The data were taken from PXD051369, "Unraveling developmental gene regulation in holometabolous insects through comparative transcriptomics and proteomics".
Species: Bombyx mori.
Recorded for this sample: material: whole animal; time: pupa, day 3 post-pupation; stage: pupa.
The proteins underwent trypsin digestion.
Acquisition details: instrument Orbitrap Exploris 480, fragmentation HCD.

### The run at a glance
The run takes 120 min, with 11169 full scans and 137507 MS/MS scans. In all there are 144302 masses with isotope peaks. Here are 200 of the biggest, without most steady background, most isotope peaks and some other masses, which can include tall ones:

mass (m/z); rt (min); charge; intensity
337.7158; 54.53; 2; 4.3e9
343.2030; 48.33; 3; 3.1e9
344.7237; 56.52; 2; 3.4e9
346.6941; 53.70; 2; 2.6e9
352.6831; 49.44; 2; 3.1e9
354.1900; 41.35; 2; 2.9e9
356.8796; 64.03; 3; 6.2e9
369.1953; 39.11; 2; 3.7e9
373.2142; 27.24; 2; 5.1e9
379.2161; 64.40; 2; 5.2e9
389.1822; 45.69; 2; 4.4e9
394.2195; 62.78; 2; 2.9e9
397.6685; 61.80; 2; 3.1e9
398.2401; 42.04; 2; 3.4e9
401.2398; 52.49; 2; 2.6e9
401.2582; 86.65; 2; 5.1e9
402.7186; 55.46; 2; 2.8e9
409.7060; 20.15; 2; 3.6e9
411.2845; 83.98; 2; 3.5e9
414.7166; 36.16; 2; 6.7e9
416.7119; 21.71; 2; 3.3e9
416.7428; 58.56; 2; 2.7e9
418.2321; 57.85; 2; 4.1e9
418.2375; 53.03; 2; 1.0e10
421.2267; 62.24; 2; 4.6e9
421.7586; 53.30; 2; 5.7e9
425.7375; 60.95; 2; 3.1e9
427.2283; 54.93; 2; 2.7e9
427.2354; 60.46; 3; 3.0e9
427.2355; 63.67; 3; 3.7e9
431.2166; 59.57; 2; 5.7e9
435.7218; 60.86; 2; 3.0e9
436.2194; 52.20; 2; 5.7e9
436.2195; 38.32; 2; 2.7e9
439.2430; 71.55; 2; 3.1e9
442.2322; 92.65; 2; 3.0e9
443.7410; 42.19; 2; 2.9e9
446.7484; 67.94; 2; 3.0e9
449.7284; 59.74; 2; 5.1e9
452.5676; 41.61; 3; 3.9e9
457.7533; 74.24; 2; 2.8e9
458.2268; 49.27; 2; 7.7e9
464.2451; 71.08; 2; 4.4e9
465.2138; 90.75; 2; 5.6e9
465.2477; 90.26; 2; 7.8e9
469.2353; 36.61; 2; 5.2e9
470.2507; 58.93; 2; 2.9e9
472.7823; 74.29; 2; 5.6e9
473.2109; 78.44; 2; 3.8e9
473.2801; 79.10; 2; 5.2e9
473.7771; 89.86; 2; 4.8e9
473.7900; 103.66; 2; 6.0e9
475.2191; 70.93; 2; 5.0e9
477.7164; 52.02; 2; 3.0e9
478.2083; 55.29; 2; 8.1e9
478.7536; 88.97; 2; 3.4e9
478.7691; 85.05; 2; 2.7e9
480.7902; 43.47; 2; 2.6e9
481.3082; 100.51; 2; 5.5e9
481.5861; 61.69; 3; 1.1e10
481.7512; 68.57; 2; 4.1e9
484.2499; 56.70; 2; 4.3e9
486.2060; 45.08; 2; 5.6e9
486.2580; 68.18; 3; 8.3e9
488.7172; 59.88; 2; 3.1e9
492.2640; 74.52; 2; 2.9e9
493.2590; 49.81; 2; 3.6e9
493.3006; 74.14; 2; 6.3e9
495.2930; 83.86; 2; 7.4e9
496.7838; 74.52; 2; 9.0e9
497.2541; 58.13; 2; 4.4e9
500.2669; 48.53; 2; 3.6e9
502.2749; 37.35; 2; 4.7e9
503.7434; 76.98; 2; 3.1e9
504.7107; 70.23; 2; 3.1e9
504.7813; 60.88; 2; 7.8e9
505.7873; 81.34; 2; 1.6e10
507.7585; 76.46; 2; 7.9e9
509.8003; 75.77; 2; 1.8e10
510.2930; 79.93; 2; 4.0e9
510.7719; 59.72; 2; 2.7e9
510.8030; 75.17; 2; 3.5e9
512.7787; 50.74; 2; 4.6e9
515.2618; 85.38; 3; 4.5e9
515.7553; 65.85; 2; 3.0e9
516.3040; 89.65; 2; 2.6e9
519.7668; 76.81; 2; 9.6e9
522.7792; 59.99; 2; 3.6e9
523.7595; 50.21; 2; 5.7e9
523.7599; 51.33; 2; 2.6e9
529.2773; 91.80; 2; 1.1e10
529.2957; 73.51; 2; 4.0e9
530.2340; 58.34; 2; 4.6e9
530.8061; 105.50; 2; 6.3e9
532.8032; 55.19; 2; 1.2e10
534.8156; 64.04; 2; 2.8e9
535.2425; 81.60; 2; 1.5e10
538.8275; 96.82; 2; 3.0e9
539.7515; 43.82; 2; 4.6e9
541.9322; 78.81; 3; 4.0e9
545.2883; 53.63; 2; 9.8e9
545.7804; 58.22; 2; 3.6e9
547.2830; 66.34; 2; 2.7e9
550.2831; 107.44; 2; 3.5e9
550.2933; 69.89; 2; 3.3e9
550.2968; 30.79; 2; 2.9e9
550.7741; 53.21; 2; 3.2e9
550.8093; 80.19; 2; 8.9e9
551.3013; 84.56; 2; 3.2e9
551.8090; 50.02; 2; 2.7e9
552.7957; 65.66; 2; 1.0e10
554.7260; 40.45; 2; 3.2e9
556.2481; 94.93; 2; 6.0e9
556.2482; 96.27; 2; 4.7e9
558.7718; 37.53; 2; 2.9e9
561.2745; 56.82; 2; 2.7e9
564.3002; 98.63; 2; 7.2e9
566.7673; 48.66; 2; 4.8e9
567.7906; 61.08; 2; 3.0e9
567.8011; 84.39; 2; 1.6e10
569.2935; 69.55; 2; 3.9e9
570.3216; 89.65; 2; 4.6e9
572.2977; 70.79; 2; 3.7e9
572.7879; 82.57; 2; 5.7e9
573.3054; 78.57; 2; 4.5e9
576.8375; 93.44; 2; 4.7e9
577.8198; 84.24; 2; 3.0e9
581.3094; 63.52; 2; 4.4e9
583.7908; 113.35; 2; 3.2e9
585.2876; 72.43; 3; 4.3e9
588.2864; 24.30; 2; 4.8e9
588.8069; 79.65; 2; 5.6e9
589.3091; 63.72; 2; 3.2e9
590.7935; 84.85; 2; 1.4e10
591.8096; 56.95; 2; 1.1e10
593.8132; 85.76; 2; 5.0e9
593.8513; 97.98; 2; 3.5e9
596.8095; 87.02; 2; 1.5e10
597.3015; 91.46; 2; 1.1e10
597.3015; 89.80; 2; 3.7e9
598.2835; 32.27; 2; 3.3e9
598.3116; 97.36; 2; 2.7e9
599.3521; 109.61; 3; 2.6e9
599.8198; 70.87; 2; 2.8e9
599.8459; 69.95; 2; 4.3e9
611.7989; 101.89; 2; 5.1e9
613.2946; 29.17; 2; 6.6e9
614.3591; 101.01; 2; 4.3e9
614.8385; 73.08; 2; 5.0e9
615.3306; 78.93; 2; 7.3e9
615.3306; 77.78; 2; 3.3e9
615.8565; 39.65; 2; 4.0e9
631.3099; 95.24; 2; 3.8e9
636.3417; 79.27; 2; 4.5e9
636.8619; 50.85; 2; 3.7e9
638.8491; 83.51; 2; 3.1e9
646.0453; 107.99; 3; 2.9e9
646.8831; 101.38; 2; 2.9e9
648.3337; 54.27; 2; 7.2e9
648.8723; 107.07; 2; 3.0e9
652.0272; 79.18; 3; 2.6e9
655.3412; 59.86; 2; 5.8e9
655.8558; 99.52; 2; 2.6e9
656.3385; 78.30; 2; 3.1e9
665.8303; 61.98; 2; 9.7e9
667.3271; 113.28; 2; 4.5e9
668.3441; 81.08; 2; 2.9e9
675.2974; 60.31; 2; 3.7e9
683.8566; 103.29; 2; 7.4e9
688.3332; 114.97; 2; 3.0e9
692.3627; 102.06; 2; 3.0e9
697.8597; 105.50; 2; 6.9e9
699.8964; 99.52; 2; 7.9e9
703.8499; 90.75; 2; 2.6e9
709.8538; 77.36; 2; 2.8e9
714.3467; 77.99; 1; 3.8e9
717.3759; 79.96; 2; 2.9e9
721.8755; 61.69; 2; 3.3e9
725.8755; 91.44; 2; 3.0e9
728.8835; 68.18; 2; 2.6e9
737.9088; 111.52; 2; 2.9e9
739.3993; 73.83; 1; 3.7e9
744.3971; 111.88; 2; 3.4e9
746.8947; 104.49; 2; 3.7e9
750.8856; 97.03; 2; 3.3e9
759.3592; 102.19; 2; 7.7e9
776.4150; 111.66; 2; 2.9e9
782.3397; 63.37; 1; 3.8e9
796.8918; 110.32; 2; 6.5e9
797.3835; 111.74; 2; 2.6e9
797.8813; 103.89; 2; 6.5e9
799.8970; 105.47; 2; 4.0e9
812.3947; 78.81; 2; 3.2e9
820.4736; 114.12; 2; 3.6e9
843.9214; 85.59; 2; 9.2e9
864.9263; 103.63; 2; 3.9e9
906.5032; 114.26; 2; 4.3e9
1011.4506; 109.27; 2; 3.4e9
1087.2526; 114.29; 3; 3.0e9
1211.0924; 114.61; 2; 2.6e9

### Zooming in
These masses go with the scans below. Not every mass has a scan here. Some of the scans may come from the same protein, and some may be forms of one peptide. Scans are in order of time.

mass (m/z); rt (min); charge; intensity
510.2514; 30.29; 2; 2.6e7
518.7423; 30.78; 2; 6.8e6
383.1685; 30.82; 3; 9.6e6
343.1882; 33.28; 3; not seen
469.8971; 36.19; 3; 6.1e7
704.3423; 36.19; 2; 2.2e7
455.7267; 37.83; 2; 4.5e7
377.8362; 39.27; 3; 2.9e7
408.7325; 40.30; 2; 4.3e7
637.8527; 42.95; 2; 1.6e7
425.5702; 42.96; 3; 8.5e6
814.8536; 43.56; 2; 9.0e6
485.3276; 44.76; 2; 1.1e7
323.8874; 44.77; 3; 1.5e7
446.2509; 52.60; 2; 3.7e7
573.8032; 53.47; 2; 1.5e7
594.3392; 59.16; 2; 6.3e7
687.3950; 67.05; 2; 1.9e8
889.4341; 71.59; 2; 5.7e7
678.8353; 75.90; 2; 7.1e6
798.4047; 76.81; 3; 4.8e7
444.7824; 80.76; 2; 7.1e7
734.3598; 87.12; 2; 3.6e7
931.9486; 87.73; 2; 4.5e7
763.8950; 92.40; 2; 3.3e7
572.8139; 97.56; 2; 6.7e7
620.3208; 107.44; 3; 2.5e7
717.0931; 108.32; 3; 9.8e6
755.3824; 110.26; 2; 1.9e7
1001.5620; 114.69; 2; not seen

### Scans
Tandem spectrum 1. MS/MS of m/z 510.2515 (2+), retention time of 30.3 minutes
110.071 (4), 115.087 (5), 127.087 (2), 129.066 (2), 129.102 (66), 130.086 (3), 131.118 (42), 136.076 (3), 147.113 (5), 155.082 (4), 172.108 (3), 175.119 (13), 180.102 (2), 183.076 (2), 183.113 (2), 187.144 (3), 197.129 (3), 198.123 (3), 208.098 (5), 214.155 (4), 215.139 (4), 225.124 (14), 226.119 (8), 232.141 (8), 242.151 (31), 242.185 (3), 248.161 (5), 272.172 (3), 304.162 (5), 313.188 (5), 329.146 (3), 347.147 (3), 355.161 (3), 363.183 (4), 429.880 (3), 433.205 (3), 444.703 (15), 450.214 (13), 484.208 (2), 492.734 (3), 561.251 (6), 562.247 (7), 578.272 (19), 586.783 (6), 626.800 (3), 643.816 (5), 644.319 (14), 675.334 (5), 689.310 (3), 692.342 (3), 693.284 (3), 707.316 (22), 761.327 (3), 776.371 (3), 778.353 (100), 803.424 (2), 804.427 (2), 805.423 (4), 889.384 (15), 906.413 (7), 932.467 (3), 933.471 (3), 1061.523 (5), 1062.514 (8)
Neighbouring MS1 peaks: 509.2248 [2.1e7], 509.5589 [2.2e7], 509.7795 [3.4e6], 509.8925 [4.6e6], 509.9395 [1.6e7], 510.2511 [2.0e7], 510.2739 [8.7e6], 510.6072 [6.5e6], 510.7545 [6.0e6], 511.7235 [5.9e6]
Sequence: LQAEQSMGR
Assignment confidence: 99%
Identified fragments: 175.12 y1, 232.14 y2, 363.18 y3, 450.21 y4, 578.27 y5, 707.32 y6, 778.35 y7, 906.41 y8, 242.15 b2, 313.19 b3, 561.25 y5-NH3, 689.31 y6-H2O, 761.33 y7-NH3, 889.38 y8-NH3, 444.70 y8-H2O 2+, 225.12 b2-NH3, 214.16 a2, 329.15 QAE internal

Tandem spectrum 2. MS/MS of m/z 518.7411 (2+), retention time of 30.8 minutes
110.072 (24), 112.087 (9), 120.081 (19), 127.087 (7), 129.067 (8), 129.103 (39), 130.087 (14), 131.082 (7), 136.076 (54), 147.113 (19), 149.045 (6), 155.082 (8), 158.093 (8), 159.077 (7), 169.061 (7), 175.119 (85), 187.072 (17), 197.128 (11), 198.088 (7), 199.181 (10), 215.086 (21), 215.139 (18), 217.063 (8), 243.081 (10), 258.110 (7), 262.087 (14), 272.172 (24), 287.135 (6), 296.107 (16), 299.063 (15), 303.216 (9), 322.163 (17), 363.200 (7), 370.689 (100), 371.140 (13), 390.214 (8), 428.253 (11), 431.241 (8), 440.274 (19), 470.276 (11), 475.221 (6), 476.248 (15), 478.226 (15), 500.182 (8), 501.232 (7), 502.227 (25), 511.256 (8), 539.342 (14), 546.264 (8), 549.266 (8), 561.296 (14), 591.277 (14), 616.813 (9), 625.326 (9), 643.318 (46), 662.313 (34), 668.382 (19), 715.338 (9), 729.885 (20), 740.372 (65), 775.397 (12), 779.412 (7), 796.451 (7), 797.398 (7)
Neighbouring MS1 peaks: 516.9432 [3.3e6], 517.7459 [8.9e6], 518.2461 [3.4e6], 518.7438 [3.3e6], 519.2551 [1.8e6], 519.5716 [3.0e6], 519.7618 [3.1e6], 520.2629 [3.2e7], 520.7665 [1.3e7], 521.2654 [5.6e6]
Sequence: M(ox)NIADTAER
Assignment confidence: 99%
Identified fragments: 175.12 y1, 476.25 y4, 591.28 y5, 662.31 y6, 775.40 y7, 262.09 b2, 158.09 y1-NH3, 287.14 y2-NH3, 198.09 b2-CH4SO, 112.09 imm(R-NH3)

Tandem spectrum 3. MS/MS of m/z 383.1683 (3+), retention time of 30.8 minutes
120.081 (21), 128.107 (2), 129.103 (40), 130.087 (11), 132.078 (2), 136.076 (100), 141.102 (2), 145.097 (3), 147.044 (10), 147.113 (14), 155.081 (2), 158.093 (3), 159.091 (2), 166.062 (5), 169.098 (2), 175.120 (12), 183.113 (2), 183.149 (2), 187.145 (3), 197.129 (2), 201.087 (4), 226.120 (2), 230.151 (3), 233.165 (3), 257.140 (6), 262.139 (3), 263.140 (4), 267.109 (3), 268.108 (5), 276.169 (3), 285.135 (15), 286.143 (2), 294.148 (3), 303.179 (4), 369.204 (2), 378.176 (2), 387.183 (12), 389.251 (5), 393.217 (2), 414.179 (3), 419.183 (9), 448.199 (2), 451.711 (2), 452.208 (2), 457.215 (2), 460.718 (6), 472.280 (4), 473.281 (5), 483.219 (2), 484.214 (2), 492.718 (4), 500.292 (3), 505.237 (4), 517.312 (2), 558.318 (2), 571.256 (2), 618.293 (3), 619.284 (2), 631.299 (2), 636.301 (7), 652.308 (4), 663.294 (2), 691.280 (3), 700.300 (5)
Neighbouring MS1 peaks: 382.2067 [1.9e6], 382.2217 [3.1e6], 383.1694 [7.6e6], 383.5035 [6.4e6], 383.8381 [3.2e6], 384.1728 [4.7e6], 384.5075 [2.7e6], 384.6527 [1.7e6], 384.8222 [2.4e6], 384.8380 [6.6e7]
Sequence: YFHENYM(ox)K
Assignment confidence: 99%
Identified fragments: 147.11 y1, 294.15 y2, 457.22 y3, 571.26 y4, 700.30 y5, 419.18 y6 2+, 492.72 y7 2+, 448.20 b3, 691.28 b5, 129.10 y1-H2O, 130.09 y1-NH3, 230.15 y2-CH4SO, 393.22 y3-CH4SO, 636.30 y5-CH4SO, 387.18 y6-CH4SO 2+, 460.72 y7-CH4SO 2+, 663.29 a5, 257.14 FH-CO internal, 267.11 HE internal, 285.14 FH internal, 414.18 FHE internal, 120.08 imm(F), 136.08 imm(Y)

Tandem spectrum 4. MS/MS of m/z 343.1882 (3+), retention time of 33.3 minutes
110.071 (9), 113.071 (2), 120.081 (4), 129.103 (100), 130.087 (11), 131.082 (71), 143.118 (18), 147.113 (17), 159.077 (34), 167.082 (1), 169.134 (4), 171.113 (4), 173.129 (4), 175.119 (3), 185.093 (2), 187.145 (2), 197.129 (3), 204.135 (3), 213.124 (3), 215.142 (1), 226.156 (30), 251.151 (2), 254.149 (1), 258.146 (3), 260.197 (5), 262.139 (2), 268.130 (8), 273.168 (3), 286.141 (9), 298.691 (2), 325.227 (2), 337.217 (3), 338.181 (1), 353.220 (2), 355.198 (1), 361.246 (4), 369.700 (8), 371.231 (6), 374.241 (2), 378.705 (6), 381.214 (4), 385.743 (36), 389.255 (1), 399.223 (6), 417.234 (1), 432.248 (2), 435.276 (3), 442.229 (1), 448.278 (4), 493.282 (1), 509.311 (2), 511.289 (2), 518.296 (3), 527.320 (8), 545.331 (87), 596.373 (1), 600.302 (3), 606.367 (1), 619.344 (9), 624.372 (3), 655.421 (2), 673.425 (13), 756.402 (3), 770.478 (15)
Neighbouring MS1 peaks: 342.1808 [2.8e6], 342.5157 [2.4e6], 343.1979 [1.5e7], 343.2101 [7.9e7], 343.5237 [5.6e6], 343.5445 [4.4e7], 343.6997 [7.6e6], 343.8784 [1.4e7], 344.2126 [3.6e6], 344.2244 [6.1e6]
Sequence: ASLHTEITR
Assignment confidence: 98%
Identified fragments: 175.12 y1, 389.26 y3, 518.30 y4, 619.34 y5, 756.40 y6, 378.71 y6 2+, 159.08 b2, 369.70 y6-H2O 2+, 254.15 b3-H2O, 131.08 a2, 338.18 SLH internal, 110.07 imm(H)

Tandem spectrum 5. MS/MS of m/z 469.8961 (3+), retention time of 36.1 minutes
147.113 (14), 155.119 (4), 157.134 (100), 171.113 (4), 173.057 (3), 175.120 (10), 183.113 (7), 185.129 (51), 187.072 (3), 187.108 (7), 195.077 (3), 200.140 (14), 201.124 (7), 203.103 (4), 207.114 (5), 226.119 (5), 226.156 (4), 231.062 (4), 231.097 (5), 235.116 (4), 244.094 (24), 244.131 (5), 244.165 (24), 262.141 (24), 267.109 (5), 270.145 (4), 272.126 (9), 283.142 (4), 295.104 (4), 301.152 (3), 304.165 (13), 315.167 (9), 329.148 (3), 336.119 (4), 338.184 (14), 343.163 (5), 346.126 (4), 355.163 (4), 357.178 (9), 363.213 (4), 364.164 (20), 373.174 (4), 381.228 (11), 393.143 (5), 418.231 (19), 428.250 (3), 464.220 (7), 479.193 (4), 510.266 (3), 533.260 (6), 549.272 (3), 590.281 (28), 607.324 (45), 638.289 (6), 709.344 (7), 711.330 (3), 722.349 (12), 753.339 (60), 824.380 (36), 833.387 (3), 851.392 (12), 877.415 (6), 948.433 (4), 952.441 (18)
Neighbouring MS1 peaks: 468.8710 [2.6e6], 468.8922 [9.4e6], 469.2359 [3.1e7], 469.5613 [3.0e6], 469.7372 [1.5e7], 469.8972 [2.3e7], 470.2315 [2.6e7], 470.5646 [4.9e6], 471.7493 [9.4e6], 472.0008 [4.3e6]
Sequence: LAGDVTEDPEHPK
Assignment confidence: 99%
Identified fragments: 147.11 y1, 244.17 y2, 381.23 y3, 510.27 y4, 607.32 y5, 304.17 y5 2+, 722.35 y6, 851.39 y7, 952.44 y8, 185.13 b2, 357.18 b4, 226.16 y2-H2O, 363.21 y3-H2O, 833.39 y7-H2O, 157.13 a2, 464.22 parent-NH3 3+, 173.06 GD internal, 183.11 VT-H2O internal, 201.12 VT internal, 203.10 TE-CO internal, 231.10 TE internal, 244.09 AGD internal, 267.11 EH internal, 272.13 GDV internal, 343.16 AGDV internal, 346.13 TED internal, 364.16 PEH internal, 373.17 GDVT internal, 479.19 DPEH internal
Likely interfering peptide: IAYGDGVDK (2+), giving 262.14 y2, 418.23 y4, 533.26 y5, 590.28 y6, 753.34 y7, 824.38 y8

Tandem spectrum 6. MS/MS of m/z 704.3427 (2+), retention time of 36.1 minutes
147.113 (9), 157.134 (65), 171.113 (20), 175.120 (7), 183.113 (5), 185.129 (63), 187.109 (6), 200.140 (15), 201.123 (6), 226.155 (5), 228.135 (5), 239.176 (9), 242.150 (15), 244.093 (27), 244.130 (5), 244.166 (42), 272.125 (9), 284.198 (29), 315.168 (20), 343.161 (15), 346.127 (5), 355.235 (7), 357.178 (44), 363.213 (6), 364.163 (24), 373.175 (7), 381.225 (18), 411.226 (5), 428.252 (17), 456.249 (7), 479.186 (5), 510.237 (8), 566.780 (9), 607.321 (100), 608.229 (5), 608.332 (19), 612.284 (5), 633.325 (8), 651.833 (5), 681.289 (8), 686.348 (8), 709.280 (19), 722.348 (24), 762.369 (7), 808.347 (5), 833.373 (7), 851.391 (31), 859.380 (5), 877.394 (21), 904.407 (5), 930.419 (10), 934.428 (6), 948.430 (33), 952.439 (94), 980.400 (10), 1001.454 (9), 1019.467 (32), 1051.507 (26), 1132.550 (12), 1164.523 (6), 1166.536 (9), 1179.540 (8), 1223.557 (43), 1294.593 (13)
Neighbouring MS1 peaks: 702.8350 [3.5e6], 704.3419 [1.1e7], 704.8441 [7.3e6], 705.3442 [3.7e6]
Same neutral mass as scan 5, at another charge and at about the same time. Recurring here: scan 5's b4, y1, y2, y3, y5, y6, y7 and y8.
Sequence: LAGDVTEDPEHPK
Assignment confidence: 99%
Identified fragments: 147.11 y1, 244.17 y2, 381.23 y3, 607.32 y5, 722.35 y6, 851.39 y7, 952.44 y8, 1051.51 y9, 1166.54 y10, 1223.56 y11, 612.28 y11 2+, 1294.59 y12, 185.13 b2, 242.15 b3, 357.18 b4, 456.25 b5, 1164.52 b11, 226.16 y2-H2O, 363.21 y3-H2O, 833.37 y7-H2O, 934.43 y8-H2O, 157.13 a2, 428.25 a5, 183.11 VT-H2O internal, 201.12 VT internal, 244.09 AGD internal, 272.13 GDV internal, 343.16 AGDV internal, 346.13 TED internal, 364.16 PEH internal, 373.18 GDVT internal, 479.19 DPEH internal

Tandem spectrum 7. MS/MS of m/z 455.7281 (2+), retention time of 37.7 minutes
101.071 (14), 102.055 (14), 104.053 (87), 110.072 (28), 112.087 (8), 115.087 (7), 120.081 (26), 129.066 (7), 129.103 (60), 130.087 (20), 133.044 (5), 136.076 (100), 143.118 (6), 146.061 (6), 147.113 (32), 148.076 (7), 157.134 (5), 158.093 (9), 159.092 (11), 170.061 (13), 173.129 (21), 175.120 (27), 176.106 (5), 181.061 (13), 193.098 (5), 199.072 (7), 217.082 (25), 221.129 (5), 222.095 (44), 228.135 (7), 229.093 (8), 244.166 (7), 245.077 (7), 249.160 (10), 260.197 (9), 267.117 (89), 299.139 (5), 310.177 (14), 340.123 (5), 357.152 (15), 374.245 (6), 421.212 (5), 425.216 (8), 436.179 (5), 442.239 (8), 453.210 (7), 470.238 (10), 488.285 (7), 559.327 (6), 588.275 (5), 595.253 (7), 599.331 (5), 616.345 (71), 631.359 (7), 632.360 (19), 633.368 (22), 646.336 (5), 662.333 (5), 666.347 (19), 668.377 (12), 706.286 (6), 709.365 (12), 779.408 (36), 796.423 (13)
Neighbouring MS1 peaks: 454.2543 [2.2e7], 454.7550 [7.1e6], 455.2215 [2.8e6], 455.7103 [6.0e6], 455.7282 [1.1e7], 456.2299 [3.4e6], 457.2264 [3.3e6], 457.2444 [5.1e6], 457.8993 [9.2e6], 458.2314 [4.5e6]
Sequence: MYGANNIK
Assignment confidence: 99%
Identified fragments: 147.11 y1, 260.20 y2, 374.25 y3, 488.29 y4, 559.33 y5, 616.35 y6, 779.41 y7, 129.10 y1-H2O, 130.09 y1-NH3, 267.12 a2, 101.07 GA-CO internal, 129.07 GA internal, 228.14 NI internal, 229.09 NN internal, 357.15 GANN internal, 104.05 imm(M), 136.08 imm(Y)

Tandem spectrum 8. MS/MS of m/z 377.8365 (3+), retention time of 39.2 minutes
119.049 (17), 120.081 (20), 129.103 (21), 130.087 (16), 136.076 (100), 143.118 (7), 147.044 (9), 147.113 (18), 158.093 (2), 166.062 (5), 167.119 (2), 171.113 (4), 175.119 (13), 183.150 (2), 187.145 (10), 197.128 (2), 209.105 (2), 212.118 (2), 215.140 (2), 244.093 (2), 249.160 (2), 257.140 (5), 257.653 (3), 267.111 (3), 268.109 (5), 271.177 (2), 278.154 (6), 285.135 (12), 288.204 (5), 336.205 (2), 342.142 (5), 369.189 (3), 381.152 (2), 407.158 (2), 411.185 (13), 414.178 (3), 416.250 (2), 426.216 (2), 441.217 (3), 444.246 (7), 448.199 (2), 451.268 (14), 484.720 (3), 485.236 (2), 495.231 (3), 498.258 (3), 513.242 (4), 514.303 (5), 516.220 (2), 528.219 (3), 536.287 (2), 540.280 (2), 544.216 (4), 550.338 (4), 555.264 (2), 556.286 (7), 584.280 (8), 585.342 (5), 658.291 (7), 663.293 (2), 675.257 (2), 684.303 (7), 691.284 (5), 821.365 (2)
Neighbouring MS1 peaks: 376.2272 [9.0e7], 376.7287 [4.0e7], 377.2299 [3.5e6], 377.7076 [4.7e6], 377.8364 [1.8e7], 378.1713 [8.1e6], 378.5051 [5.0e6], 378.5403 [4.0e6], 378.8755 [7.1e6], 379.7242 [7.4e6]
Relative to scan 3, the neutral mass is about 16.00 Da lighter. Recurring here: that scan's b3, b5 and y1. Moved by the same mass, divided by the ion's charge: scan 3's y2 to 278.15, y3 to 441.22, y4 to 555.26, y5 to 684.30, y6 2+ to 411.19.
Sequence: YFHENYMK
Assignment confidence: 99%
Identified fragments: 147.11 y1, 278.15 y2, 441.22 y3, 555.26 y4, 684.30 y5, 821.37 y6, 411.19 y6 2+, 484.72 y7 2+, 448.20 b3, 691.28 b5, 129.10 y1-H2O, 130.09 y1-NH3, 663.29 a5, 244.09 EN internal, 257.14 FH-CO internal, 267.11 HE internal, 285.14 FH internal, 381.15 HEN internal, 407.16 ENY internal, 414.18 FHE internal, 528.22 FHEN internal, 544.22 HENY internal, 120.08 imm(F), 136.08 imm(Y)

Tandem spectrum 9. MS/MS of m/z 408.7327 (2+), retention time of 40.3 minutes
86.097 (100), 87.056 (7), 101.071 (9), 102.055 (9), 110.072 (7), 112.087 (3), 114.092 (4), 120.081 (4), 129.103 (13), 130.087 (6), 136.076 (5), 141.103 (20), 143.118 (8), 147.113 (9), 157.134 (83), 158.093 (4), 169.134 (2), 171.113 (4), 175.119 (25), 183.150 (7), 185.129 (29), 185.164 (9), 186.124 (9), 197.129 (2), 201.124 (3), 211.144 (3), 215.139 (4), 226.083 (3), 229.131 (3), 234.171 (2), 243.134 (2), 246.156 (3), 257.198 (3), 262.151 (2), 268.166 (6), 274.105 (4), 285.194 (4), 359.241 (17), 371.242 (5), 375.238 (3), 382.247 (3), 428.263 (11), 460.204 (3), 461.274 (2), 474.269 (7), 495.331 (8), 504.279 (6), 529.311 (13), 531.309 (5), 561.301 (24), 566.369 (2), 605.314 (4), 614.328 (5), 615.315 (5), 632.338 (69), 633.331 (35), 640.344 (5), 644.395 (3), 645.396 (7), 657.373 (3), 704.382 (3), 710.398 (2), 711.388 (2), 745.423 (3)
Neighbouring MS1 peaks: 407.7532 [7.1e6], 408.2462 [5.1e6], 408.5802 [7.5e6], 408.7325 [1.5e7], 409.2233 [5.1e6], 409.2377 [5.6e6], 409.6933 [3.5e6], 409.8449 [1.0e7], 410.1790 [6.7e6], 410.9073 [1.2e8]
Sequence: ALASDIAR
Assignment confidence: 99%
Identified fragments: 175.12 y1, 246.16 y2, 359.24 y3, 474.27 y4, 561.30 y5, 632.34 y6, 745.42 y7, 185.13 b2, 158.09 y1-NH3, 229.13 y2-NH3, 614.33 y6-H2O, 615.32 y6-NH3, 157.13 a2, 274.11 ASD internal, 86.10 imm(L/I), 112.09 imm(R-NH3)

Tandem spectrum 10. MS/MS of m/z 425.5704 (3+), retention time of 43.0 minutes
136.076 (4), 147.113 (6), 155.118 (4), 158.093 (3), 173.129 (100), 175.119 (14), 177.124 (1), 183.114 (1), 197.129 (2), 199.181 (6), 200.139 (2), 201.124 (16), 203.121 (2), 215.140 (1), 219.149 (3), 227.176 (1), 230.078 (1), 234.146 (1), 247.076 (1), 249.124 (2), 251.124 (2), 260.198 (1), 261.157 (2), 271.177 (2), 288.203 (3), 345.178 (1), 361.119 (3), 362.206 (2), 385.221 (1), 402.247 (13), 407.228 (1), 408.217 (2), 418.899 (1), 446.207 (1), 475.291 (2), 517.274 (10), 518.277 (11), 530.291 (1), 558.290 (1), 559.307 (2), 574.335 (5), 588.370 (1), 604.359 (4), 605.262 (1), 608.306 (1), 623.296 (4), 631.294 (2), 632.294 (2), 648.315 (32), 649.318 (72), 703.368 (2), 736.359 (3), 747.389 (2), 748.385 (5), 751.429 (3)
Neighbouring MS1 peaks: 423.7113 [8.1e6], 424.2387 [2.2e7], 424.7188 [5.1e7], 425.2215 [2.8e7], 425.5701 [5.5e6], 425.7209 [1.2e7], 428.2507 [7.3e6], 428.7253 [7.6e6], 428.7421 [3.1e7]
Sequence: KSDQVEILTNK
Assignment confidence: 90%
Identified fragments: 147.11 y1, 261.16 y2, 362.21 y3, 475.29 y4, 588.37 y5, 530.29 y9 2+, 558.29 b5, 345.18 y3-NH3

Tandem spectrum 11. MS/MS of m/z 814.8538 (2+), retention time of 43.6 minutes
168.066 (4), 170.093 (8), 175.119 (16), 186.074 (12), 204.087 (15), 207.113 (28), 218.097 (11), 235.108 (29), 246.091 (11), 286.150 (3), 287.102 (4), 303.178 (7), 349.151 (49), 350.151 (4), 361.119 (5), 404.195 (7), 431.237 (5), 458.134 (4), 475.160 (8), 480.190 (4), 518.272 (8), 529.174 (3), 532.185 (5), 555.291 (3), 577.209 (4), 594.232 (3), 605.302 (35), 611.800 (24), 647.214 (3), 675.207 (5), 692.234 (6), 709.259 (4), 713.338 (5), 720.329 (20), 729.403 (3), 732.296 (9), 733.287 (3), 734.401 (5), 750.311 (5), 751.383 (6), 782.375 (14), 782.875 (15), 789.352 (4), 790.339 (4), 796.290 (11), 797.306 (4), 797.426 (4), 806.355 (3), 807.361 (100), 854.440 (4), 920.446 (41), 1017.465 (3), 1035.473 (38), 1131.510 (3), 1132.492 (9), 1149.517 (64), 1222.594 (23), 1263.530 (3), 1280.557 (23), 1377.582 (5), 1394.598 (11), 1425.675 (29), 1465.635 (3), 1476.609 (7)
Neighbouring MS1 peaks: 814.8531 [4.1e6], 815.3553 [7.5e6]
Sequence: YANMNDISDSSQQR
Assignment confidence: 99%
Identified fragments: 175.12 y1, 303.18 y2, 431.24 y3, 518.27 y4, 605.30 y5, 720.33 y6, 807.36 y7, 920.45 y8, 1035.47 y9, 1149.52 y10, 1280.56 y11, 1394.60 y12, 1465.64 y13, 235.11 b2, 349.15 b3, 480.19 b4, 594.23 b5, 709.26 b6, 286.15 y2-NH3, 789.35 y7-H2O, 790.34 y7-NH3, 1017.47 y9-H2O, 1131.51 y10-H2O, 1132.49 y10-NH3, 1263.53 y11-NH3, 1377.58 y12-NH3, 577.21 b5-NH3, 692.23 b6-NH3, 207.11 a2, 218.10 NM-CO internal, 246.09 NM internal, 361.12 MND internal, 475.16 NMND internal

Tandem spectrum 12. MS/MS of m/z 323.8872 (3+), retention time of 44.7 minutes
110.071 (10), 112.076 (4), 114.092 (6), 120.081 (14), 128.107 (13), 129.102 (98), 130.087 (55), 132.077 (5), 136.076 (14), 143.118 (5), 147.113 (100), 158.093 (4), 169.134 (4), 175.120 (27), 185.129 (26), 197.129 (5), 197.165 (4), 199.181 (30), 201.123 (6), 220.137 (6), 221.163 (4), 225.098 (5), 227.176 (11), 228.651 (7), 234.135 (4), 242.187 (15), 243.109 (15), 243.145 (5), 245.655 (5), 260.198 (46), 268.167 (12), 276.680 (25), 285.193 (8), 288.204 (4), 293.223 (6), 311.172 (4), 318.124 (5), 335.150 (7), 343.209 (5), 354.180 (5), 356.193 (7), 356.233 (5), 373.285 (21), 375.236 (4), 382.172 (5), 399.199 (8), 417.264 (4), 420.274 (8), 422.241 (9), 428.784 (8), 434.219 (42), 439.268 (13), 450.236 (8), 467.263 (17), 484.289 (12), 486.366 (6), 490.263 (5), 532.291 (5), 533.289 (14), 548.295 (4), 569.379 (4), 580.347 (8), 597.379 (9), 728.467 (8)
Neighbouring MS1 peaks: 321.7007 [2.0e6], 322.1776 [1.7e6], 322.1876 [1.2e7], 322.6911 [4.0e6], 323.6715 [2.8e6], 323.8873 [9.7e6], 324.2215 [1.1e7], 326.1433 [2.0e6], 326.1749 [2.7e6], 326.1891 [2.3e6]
Sequence: LKNQLIIK
Assignment confidence: 99%
Identified fragments: 147.11 y1, 260.20 y2, 373.29 y3, 486.37 y4, 728.47 y6, 428.78 y7 2+, 242.19 b2, 356.23 b3, 484.29 b4, 597.38 b5, 129.10 y1-H2O, 130.09 y1-NH3, 420.27 y7-NH3 2+, 467.26 b4-NH3, 234.14 b4-NH3 2+, 580.35 b5-NH3, 569.38 a5, 356.19 NQL internal

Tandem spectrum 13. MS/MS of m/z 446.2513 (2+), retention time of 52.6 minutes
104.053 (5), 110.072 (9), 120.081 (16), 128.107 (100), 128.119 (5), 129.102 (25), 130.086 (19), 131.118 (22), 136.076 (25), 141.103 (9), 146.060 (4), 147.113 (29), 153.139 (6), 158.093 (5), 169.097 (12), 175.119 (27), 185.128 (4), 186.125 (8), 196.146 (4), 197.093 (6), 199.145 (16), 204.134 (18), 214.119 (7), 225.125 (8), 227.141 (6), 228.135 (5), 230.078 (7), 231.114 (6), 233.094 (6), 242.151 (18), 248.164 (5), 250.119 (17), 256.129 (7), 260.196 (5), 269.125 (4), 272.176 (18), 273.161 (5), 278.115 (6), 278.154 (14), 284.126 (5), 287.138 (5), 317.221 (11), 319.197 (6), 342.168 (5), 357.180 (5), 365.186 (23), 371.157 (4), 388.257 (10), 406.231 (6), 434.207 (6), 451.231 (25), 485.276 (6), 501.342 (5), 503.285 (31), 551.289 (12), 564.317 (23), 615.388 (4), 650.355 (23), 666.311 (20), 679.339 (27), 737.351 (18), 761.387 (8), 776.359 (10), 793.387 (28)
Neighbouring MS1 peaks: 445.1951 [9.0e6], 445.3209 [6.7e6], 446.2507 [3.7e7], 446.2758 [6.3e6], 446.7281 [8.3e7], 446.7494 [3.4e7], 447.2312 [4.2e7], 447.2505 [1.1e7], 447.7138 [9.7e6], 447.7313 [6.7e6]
Sequence: IQFPSATK
Assignment confidence: 99%
Identified fragments: 147.11 y1, 248.16 y2, 319.20 y3, 406.23 y4, 503.29 y5, 650.36 y6, 242.15 b2, 129.10 y1-H2O, 130.09 y1-NH3, 485.28 y5-H2O, 761.39 y7-NH3, 225.13 b2-NH3, 256.13 PSA internal, 357.18 PSAT internal, 120.08 imm(F)

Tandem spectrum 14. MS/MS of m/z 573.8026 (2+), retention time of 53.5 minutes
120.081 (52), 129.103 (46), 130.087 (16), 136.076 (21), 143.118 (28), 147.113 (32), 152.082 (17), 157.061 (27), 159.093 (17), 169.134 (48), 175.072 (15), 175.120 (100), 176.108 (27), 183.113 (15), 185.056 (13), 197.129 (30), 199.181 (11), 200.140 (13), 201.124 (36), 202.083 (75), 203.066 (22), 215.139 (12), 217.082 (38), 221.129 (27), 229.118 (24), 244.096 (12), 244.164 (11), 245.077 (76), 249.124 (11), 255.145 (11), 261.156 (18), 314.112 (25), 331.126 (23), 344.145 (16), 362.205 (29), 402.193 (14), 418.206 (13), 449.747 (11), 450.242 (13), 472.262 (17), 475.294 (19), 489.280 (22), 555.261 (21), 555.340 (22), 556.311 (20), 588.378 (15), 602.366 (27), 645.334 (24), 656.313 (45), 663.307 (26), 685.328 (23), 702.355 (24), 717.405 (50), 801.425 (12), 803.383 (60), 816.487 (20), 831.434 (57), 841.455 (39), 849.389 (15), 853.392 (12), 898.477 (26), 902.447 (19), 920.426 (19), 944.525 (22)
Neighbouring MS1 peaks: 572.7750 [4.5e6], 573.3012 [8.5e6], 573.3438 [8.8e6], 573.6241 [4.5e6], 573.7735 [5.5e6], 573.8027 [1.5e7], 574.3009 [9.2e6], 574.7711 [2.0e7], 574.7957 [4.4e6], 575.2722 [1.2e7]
Against scan 10, this peptide measures about 128.10 Da lighter. The peaks in common include scan 10's y1, y2, y3, y4 and y5.
Sequence: SDQVEILTNK
Assignment confidence: 99%
Identified fragments: 147.11 y1, 261.16 y2, 362.21 y3, 475.29 y4, 588.38 y5, 717.41 y6, 816.49 y7, 944.53 y8, 203.07 b2, 331.13 b3, 129.10 y1-H2O, 130.09 y1-NH3, 185.06 b2-H2O, 175.07 a2

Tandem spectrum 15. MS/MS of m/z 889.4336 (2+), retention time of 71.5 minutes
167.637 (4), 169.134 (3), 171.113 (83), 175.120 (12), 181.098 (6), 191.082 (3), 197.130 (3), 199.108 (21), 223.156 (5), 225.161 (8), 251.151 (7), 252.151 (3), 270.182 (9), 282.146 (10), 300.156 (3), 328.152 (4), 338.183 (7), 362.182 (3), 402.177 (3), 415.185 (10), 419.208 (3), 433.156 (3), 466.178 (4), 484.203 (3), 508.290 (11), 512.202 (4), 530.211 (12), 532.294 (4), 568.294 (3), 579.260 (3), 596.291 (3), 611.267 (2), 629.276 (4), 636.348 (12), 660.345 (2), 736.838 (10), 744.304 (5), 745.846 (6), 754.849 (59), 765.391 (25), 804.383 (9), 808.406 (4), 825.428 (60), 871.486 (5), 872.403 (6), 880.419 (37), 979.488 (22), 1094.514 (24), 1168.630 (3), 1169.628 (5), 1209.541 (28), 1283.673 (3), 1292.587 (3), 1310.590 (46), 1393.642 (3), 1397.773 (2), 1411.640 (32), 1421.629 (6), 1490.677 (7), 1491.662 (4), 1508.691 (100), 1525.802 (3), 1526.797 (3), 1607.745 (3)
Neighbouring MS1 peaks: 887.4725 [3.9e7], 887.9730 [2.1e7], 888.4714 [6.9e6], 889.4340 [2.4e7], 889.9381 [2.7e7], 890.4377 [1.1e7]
Sequence: AVVPTTDDVDEQGLYR
Assignment confidence: 99%
Identified fragments: 175.12 y1, 338.18 y2, 508.29 y4, 636.35 y5, 765.39 y6, 880.42 y7, 979.49 y8, 1094.51 y9, 1209.54 y10, 1310.59 y11, 1411.64 y12, 1508.69 y13, 754.85 y13 2+, 804.38 y14 2+, 171.11 b2, 270.18 b3, 1292.59 y11-H2O, 1490.68 y13-H2O, 1491.66 y13-NH3, 745.85 y13-H2O 2+, 169.13 VP-CO internal, 181.10 PT-H2O internal, 197.13 VP internal, 199.11 PT internal, 282.15 PTT-H2O internal, 300.16 PTT internal, 415.19 PTTD internal, 433.16 TTDD internal, 530.21 PTTDD internal, 629.28 PTTDDV internal

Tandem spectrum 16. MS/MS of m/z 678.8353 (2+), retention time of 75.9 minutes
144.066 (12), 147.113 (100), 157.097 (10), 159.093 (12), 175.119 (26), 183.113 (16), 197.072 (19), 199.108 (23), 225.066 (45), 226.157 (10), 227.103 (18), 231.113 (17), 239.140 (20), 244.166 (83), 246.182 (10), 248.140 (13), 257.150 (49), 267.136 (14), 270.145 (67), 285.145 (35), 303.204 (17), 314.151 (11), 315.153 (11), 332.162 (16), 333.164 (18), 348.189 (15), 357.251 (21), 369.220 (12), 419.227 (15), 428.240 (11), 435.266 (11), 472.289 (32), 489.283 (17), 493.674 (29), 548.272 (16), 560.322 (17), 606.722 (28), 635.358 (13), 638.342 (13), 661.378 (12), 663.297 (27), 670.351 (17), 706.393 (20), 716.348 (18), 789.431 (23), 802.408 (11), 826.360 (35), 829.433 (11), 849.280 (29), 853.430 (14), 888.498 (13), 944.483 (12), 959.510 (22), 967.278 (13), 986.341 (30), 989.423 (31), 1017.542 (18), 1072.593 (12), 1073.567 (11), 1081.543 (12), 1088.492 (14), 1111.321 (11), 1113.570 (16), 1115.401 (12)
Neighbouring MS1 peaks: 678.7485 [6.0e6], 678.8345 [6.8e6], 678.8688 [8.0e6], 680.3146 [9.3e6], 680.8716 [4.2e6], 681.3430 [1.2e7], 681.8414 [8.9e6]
Sequence: QFEVM(ox)AYPSIR
Assignment confidence: 90%
Identified fragments: 175.12 y1, 472.29 y4, 635.36 y5, 706.39 y6, 853.43 y7, 1081.54 y9, 789.43 y7-CH4SO, 888.50 y8-CH4SO, 1017.54 y9-CH4SO, 248.14 a2

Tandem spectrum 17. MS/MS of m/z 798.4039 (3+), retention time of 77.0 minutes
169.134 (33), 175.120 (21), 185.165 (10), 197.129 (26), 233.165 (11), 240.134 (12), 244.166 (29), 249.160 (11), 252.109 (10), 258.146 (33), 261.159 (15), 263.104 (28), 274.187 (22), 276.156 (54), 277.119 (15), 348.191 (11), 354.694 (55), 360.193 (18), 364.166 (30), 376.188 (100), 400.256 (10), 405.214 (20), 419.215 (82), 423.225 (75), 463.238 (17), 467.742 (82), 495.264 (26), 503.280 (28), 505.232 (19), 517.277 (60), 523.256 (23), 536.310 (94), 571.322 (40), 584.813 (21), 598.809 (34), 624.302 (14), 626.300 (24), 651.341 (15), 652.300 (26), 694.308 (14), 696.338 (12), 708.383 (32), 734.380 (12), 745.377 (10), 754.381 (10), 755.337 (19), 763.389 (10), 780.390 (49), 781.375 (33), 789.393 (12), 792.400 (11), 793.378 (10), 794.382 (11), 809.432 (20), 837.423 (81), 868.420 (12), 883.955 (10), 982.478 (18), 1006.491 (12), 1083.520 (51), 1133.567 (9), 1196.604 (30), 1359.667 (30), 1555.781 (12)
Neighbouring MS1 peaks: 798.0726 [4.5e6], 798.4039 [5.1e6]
Sequence: RLETAHEPVYITNLEYVGC(cam)K isolated at M+1
Assignment confidence: 99%
Identified fragments: 364.17 y3, 463.24 y4, 626.30 y5, 755.34 y6, 868.42 y7, 982.48 y8, 1083.52 y9, 1359.67 y11, 1555.78 y13, 571.32 b5, 708.38 b6, 354.69 b6 2+, 837.42 b7, 419.22 b7 2+, 467.74 b8 2+, 517.28 b9 2+, 1196.60 b10, 598.81 b10 2+, 883.96 b15 2+, 754.38 b13-NH3 2+, 809.43 a7, 792.40 parent-NH3 3+, 169.13 PV-CO internal, 197.13 PV internal, 360.19 PVY internal

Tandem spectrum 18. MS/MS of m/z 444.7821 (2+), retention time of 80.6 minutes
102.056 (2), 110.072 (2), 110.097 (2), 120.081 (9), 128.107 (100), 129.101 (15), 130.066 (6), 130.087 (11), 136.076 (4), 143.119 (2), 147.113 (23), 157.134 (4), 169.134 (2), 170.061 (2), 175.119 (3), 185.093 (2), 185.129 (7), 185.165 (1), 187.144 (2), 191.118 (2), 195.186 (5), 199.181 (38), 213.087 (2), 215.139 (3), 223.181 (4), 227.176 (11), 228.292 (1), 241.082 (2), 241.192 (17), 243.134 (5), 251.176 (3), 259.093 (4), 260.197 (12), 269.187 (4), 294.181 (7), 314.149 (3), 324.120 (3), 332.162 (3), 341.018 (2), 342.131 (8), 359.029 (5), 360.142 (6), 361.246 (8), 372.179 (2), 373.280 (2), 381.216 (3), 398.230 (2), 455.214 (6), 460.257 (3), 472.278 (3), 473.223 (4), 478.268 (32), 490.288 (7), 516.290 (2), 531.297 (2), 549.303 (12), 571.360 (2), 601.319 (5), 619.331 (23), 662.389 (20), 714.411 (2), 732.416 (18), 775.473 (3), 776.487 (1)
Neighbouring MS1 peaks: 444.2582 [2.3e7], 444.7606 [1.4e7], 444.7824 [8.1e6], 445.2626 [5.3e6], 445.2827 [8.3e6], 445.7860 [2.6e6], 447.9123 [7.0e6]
Sequence: LIIAPSFK
Assignment confidence: 99%
Identified fragments: 147.11 y1, 294.18 y2, 381.22 y3, 478.27 y4, 549.30 y5, 662.39 y6, 775.47 y7, 227.18 b2, 129.10 y1-H2O, 130.09 y1-NH3, 460.26 y4-H2O, 531.30 y5-H2O, 199.18 a2, 314.15 PSF-H2O internal, 332.16 PSF internal, 120.08 imm(F)

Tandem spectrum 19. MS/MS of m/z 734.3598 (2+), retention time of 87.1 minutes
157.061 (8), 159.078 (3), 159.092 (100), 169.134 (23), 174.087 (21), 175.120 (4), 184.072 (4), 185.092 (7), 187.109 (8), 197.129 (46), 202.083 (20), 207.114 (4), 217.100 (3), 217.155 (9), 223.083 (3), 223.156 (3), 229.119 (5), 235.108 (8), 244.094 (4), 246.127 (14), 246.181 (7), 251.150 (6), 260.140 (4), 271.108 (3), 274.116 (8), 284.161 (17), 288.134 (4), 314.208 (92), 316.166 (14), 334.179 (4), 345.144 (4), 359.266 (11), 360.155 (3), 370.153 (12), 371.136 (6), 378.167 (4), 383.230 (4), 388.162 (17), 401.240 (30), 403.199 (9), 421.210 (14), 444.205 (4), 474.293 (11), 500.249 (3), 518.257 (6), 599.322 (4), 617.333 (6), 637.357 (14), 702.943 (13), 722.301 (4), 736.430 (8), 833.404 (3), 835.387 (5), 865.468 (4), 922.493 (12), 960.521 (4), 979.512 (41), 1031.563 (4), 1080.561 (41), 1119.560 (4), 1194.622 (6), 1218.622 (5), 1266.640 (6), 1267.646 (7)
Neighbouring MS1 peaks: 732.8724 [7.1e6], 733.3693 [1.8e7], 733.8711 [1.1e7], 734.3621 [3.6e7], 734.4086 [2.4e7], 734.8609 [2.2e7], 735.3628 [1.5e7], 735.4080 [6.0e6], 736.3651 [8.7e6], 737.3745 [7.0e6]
Sequence: NSWTGGEVYDLVK
Assignment confidence: 99%
Identified fragments: 246.18 y2, 359.27 y3, 474.29 y4, 637.36 y5, 736.43 y6, 865.47 y7, 922.49 y8, 979.51 y9, 1080.56 y10, 1266.64 y11, 202.08 b2, 388.16 b3, 184.07 b2-H2O, 370.15 b3-H2O, 371.14 b3-NH3, 174.09 a2, 159.08 TG internal, 229.12 EV internal, 244.09 GGE internal, 260.14 WT-CO internal, 288.13 WT internal, 345.14 TGGE internal, 378.17 VYD internal, 159.09 imm(W), 1267.65 y11 iso1

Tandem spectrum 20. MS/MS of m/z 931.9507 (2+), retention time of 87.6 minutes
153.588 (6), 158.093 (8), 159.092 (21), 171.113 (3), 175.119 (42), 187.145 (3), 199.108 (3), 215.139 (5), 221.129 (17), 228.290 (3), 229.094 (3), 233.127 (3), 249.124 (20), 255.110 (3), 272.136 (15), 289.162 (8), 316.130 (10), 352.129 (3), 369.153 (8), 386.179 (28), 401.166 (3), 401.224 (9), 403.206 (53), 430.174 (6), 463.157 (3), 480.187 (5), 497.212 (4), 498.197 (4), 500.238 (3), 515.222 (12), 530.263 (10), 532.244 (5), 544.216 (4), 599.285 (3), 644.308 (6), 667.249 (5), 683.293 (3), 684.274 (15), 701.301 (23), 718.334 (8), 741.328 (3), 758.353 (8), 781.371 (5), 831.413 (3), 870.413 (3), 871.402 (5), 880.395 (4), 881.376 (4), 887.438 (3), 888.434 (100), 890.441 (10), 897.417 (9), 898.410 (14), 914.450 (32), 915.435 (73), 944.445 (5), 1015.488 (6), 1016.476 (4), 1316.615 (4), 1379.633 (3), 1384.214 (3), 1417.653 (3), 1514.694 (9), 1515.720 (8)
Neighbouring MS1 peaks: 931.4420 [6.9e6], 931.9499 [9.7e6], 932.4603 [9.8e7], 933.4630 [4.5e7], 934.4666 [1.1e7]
Sequence: TFVPTSDVAYYNDLEK isolated at M+1
Assignment confidence: 75%
Identified fragments: 781.37 y6, 944.45 y7, 1015.49 y8, 1316.62 y11, 1417.65 y12, 1514.69 y13, 249.12 b2, 221.13 a2

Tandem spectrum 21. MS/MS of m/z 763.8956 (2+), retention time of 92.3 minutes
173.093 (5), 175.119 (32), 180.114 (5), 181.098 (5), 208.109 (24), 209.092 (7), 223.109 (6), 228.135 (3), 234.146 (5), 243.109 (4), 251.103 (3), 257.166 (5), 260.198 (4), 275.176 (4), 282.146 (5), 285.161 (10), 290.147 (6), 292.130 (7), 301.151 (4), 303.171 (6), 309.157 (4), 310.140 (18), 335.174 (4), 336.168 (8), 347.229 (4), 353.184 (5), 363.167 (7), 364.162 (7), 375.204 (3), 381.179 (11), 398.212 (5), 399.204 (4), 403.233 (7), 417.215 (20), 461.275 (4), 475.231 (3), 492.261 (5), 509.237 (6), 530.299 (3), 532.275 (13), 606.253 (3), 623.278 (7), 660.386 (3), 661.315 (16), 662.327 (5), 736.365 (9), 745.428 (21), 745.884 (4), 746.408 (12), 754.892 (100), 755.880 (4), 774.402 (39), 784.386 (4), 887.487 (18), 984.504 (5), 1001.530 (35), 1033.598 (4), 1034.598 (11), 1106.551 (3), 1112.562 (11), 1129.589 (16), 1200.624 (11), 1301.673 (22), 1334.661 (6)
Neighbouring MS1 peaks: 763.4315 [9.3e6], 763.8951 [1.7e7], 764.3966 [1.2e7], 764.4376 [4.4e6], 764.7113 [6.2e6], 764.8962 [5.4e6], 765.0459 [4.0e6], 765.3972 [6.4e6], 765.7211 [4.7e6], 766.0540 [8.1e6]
Sequence: QPTAQNILEEIDR
Assignment confidence: 99%
Identified fragments: 175.12 y1, 290.15 y2, 403.23 y3, 532.28 y4, 661.32 y5, 774.40 y6, 887.49 y7, 1001.53 y8, 1129.59 y9, 1200.62 y10, 1301.67 y11, 984.50 y8-NH3, 492.26 y8-H2O 2+, 1112.56 y9-NH3, 208.11 b2-H2O, 209.09 b2-NH3, 309.16 b3-H2O, 310.14 b3-NH3, 381.18 b4-NH3, 509.24 b5-NH3, 623.28 b6-NH3, 736.37 b7-NH3, 1106.55 b10-H2O, 1334.66 b12-H2O, 754.89 parent-H2O 2+, 173.09 TA internal, 228.14 NI internal, 243.11 QN internal, 301.15 TAQ internal

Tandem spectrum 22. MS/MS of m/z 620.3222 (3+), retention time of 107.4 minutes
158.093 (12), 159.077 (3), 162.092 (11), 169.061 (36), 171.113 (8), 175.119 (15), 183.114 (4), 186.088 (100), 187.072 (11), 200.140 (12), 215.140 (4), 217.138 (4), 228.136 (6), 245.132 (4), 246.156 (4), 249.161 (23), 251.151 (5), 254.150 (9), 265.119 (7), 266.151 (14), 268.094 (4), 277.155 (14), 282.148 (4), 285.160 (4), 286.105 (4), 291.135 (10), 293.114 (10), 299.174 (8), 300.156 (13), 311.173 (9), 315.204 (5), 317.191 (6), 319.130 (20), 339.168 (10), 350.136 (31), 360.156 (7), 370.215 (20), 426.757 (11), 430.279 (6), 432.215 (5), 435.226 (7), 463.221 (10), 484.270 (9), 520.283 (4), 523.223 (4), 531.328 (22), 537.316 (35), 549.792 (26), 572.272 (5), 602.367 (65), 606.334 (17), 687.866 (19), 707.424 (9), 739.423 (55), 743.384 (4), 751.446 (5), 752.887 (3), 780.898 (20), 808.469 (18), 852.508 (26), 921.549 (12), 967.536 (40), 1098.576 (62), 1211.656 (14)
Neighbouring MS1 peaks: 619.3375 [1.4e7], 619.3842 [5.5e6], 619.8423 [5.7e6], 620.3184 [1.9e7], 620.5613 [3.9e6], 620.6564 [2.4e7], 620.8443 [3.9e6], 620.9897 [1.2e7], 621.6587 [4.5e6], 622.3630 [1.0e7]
Sequence: ANLGEYIMDLHATLAAR
Assignment confidence: 99%
Identified fragments: 175.12 y1, 246.16 y2, 317.19 y3, 430.28 y4, 531.33 y5, 602.37 y6, 739.42 y7, 370.22 y7 2+, 852.51 y8, 426.76 y8 2+, 967.54 y9, 484.27 y9 2+, 1098.58 y10, 549.79 y10 2+, 1211.66 y11, 606.33 y11 2+, 687.87 y12 2+, 780.90 y14 2+, 186.09 b2, 299.17 b3, 169.06 b2-NH3, 282.15 b3-NH3, 339.17 b4-NH3, 158.09 a2, 159.08 GE-CO internal, 171.11 LG internal, 187.07 GE internal, 200.14 NL-CO internal, 215.14 TL internal, 217.14 IM-CO internal, 228.14 NL internal, 245.13 IM internal, 249.16 YI-CO internal, 251.15 LH internal, 265.12 EY-CO internal, 277.16 YI internal, 293.11 EY internal, 300.16 LGE internal, 350.14 GEY internal, 463.22 LGEY internal, 523.22 YIMD internal

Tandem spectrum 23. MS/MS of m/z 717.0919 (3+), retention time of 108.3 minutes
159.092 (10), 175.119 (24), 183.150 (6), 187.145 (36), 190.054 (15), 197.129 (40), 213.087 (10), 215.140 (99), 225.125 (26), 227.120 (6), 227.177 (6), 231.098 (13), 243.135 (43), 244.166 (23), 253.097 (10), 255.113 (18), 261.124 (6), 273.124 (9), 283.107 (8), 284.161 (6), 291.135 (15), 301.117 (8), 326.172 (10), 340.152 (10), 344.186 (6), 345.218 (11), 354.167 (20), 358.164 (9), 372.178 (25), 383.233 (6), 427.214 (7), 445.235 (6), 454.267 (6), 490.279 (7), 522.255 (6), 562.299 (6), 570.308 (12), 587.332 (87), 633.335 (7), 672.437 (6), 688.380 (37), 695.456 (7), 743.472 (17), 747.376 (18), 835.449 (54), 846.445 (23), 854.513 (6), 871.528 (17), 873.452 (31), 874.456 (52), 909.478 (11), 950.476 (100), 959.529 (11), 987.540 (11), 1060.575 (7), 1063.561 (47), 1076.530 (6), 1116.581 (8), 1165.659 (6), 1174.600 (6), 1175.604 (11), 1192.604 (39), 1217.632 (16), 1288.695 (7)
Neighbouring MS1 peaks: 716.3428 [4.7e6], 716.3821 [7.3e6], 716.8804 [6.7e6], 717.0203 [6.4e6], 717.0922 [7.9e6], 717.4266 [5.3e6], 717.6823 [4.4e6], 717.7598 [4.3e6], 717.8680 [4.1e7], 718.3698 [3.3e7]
Sequence: KIPSVVALENNLQATLLTPK
Assignment confidence: 90%
Identified fragments: 244.17 y2, 345.22 y3, 672.44 y6, 743.47 y7, 871.53 y8, 695.46 b7, 1165.66 b11, 854.51 y8-NH3
Likely interfering peptide: EIEIDFTPPFAR (2+), giving 175.12 y1, 243.14 b2, 372.18 b3, 490.28 y4, 587.33 y5, 688.38 y6, 835.45 y7, 950.48 y8, 1063.56 y9, 1192.60 y10

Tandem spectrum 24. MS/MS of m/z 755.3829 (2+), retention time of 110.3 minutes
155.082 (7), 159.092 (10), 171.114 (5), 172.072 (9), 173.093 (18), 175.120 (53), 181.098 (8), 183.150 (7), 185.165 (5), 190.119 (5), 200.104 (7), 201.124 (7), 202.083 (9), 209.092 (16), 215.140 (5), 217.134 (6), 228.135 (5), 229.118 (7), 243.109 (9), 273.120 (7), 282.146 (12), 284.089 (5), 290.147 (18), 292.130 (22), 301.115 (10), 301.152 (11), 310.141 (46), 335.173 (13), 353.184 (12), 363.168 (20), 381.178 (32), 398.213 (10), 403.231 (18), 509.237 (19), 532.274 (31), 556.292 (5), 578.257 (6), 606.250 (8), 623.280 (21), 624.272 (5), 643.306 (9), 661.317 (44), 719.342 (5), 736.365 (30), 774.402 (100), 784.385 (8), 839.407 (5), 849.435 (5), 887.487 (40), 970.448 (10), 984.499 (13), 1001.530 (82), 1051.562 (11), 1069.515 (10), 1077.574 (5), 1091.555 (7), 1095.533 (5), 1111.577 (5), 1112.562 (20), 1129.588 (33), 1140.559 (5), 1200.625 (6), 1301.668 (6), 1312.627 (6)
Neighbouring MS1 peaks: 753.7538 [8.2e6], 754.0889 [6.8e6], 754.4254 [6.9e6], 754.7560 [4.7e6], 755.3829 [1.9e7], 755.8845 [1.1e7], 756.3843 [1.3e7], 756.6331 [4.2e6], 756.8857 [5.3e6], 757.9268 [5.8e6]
Against scan 21, the neutral mass is about 17.03 Da lighter. The peaks in common include that scan's y4, y5, y6, y7, y8, y9, y10 and y11.
Sequence: (pyro)-QPTAQNILEEIDR
Assignment confidence: 99%
Identified fragments: 175.12 y1, 290.15 y2, 403.23 y3, 532.27 y4, 661.32 y5, 774.40 y6, 887.49 y7, 1001.53 y8, 1129.59 y9, 1200.63 y10, 1301.67 y11, 209.09 b2, 310.14 b3, 381.18 b4, 509.24 b5, 623.28 b6, 736.37 b7, 273.12 y2-NH3, 643.31 y5-H2O, 984.50 y8-NH3, 1111.58 y9-H2O, 1112.56 y9-NH3, 556.29 y9-H2O 2+, 292.13 b3-H2O, 363.17 b4-H2O, 606.25 b6-NH3, 719.34 b7-NH3, 181.10 a2, 282.15 a3, 353.18 a4, 155.08 TA-H2O internal, 173.09 TA internal, 200.10 AQ internal, 201.12 ID-CO internal, 228.14 NI internal, 229.12 ID internal, 243.11 QN internal, 301.15 TAQ internal

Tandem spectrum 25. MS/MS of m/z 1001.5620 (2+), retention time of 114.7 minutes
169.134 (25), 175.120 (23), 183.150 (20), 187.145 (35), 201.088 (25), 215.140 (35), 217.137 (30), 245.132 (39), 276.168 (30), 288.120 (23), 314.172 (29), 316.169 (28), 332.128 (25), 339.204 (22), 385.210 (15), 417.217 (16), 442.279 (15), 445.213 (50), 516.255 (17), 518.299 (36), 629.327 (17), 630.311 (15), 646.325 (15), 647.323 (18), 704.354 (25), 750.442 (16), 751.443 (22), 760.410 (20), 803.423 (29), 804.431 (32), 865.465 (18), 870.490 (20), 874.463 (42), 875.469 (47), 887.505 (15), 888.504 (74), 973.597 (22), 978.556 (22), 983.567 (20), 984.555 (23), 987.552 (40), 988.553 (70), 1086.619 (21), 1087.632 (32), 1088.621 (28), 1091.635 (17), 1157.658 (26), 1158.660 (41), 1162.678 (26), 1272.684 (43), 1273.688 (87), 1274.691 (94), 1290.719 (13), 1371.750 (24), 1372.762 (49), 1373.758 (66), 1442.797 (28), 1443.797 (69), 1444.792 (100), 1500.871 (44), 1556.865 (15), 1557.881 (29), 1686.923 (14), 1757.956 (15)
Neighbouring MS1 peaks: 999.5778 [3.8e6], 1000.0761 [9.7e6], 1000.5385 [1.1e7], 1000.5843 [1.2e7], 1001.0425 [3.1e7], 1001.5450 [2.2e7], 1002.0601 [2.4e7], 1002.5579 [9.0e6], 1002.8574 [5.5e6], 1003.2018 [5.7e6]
Sequence: TLTGEPLQALLDYLDVIK
Assignment confidence: 99%
Identified fragments: 750.44 y6, 865.47 y7, 978.56 y8, 1091.64 y9, 1162.68 y10, 1290.72 y11, 1500.87 y13, 1686.92 y15, 215.14 b2, 1273.69 y11-NH3, 187.15 a2, 1274.69 y11-NH3 iso1

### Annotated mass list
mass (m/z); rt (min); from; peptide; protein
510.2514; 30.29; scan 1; LQAEQSMGR; Sulfhydryl oxidase (A0A8R2R4L4)
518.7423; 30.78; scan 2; M(ox)NIADTAER; Sulfhydryl oxidase (A0A8R2R4L4)
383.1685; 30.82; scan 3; YFHENYM(ox)K; Sulfhydryl oxidase (A0A8R2R4L4)
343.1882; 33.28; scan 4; ASLHTEITR; Sulfhydryl oxidase (A0A8R2R4L4)
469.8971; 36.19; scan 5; LAGDVTEDPEHPK; Sulfhydryl oxidase (A0A8R2R4L4)
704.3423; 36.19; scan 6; LAGDVTEDPEHPK; Sulfhydryl oxidase (A0A8R2R4L4)
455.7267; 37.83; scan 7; MYGANNIK; Sulfhydryl oxidase (A0A8R2R4L4)
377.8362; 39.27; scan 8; YFHENYMK; Sulfhydryl oxidase (A0A8R2R4L4)
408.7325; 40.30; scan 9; ALASDIAR; Sulfhydryl oxidase (A0A8R2R4L4)
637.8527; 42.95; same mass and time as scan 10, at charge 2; KSDQVEILTNK; Sulfhydryl oxidase (A0A8R2R4L4)
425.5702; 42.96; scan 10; KSDQVEILTNK; Sulfhydryl oxidase (A0A8R2R4L4)
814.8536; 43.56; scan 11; YANMNDISDSSQQR; Sulfhydryl oxidase (A0A8R2R4L4)
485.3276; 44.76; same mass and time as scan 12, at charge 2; LKNQLIIK; Sulfhydryl oxidase (A0A8R2R4L4)
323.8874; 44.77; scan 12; LKNQLIIK; Sulfhydryl oxidase (A0A8R2R4L4)
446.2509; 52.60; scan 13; IQFPSATK; Sulfhydryl oxidase (A0A8R2R4L4)
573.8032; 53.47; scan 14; SDQVEILTNK; Sulfhydryl oxidase (A0A8R2R4L4)
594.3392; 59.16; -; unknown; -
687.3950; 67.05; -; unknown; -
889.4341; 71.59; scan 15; AVVPTTDDVDEQGLYR; Sulfhydryl oxidase (A0A8R2R4L4)
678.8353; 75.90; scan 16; QFEVM(ox)AYPSIR; Sulfhydryl oxidase (A0A8R2R4L4)
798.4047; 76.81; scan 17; RLETAHEPVYITNLEYVGC(cam)K isolated at M+1; Sulfhydryl oxidase (A0A8R2R4L4)
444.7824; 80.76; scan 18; LIIAPSFK; Sulfhydryl oxidase (A0A8R2R4L4)
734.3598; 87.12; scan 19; NSWTGGEVYDLVK; Sulfhydryl oxidase (A0A8R2R4L4)
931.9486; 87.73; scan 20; TFVPTSDVAYYNDLEK isolated at M+1 (uncertain); Sulfhydryl oxidase (A0A8R2R4L4), if the peptide is right
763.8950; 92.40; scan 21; QPTAQNILEEIDR; Sulfhydryl oxidase (A0A8R2R4L4)
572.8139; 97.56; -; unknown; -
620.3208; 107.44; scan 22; ANLGEYIMDLHATLAAR; Sulfhydryl oxidase (A0A8R2R4L4)
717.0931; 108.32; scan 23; KIPSVVALENNLQATLLTPK; Sulfhydryl oxidase (A0A8R2R4L4)
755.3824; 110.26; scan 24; (pyro)-QPTAQNILEEIDR; Sulfhydryl oxidase (A0A8R2R4L4)
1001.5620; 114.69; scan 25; TLTGEPLQALLDYLDVIK; Sulfhydryl oxidase (A0A8R2R4L4)

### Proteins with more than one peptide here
- Scans 1, 2, 3, 4, 5, 6, 7, 8, 9, 10, 11, 12, 13, 14, 15, 16, 17, 18, 19, 21, 22, 23, 24 and 25: 21 peptides of Sulfhydryl oxidase (A0A8R2R4L4). These scans cover residues 20-46, 80-87, 110-128, 137-170, 235-267, 280-293, 313-321, 324-341, 348-397, 486-506 and 529-536 of its 570 residues. Scan 20 may belong here too.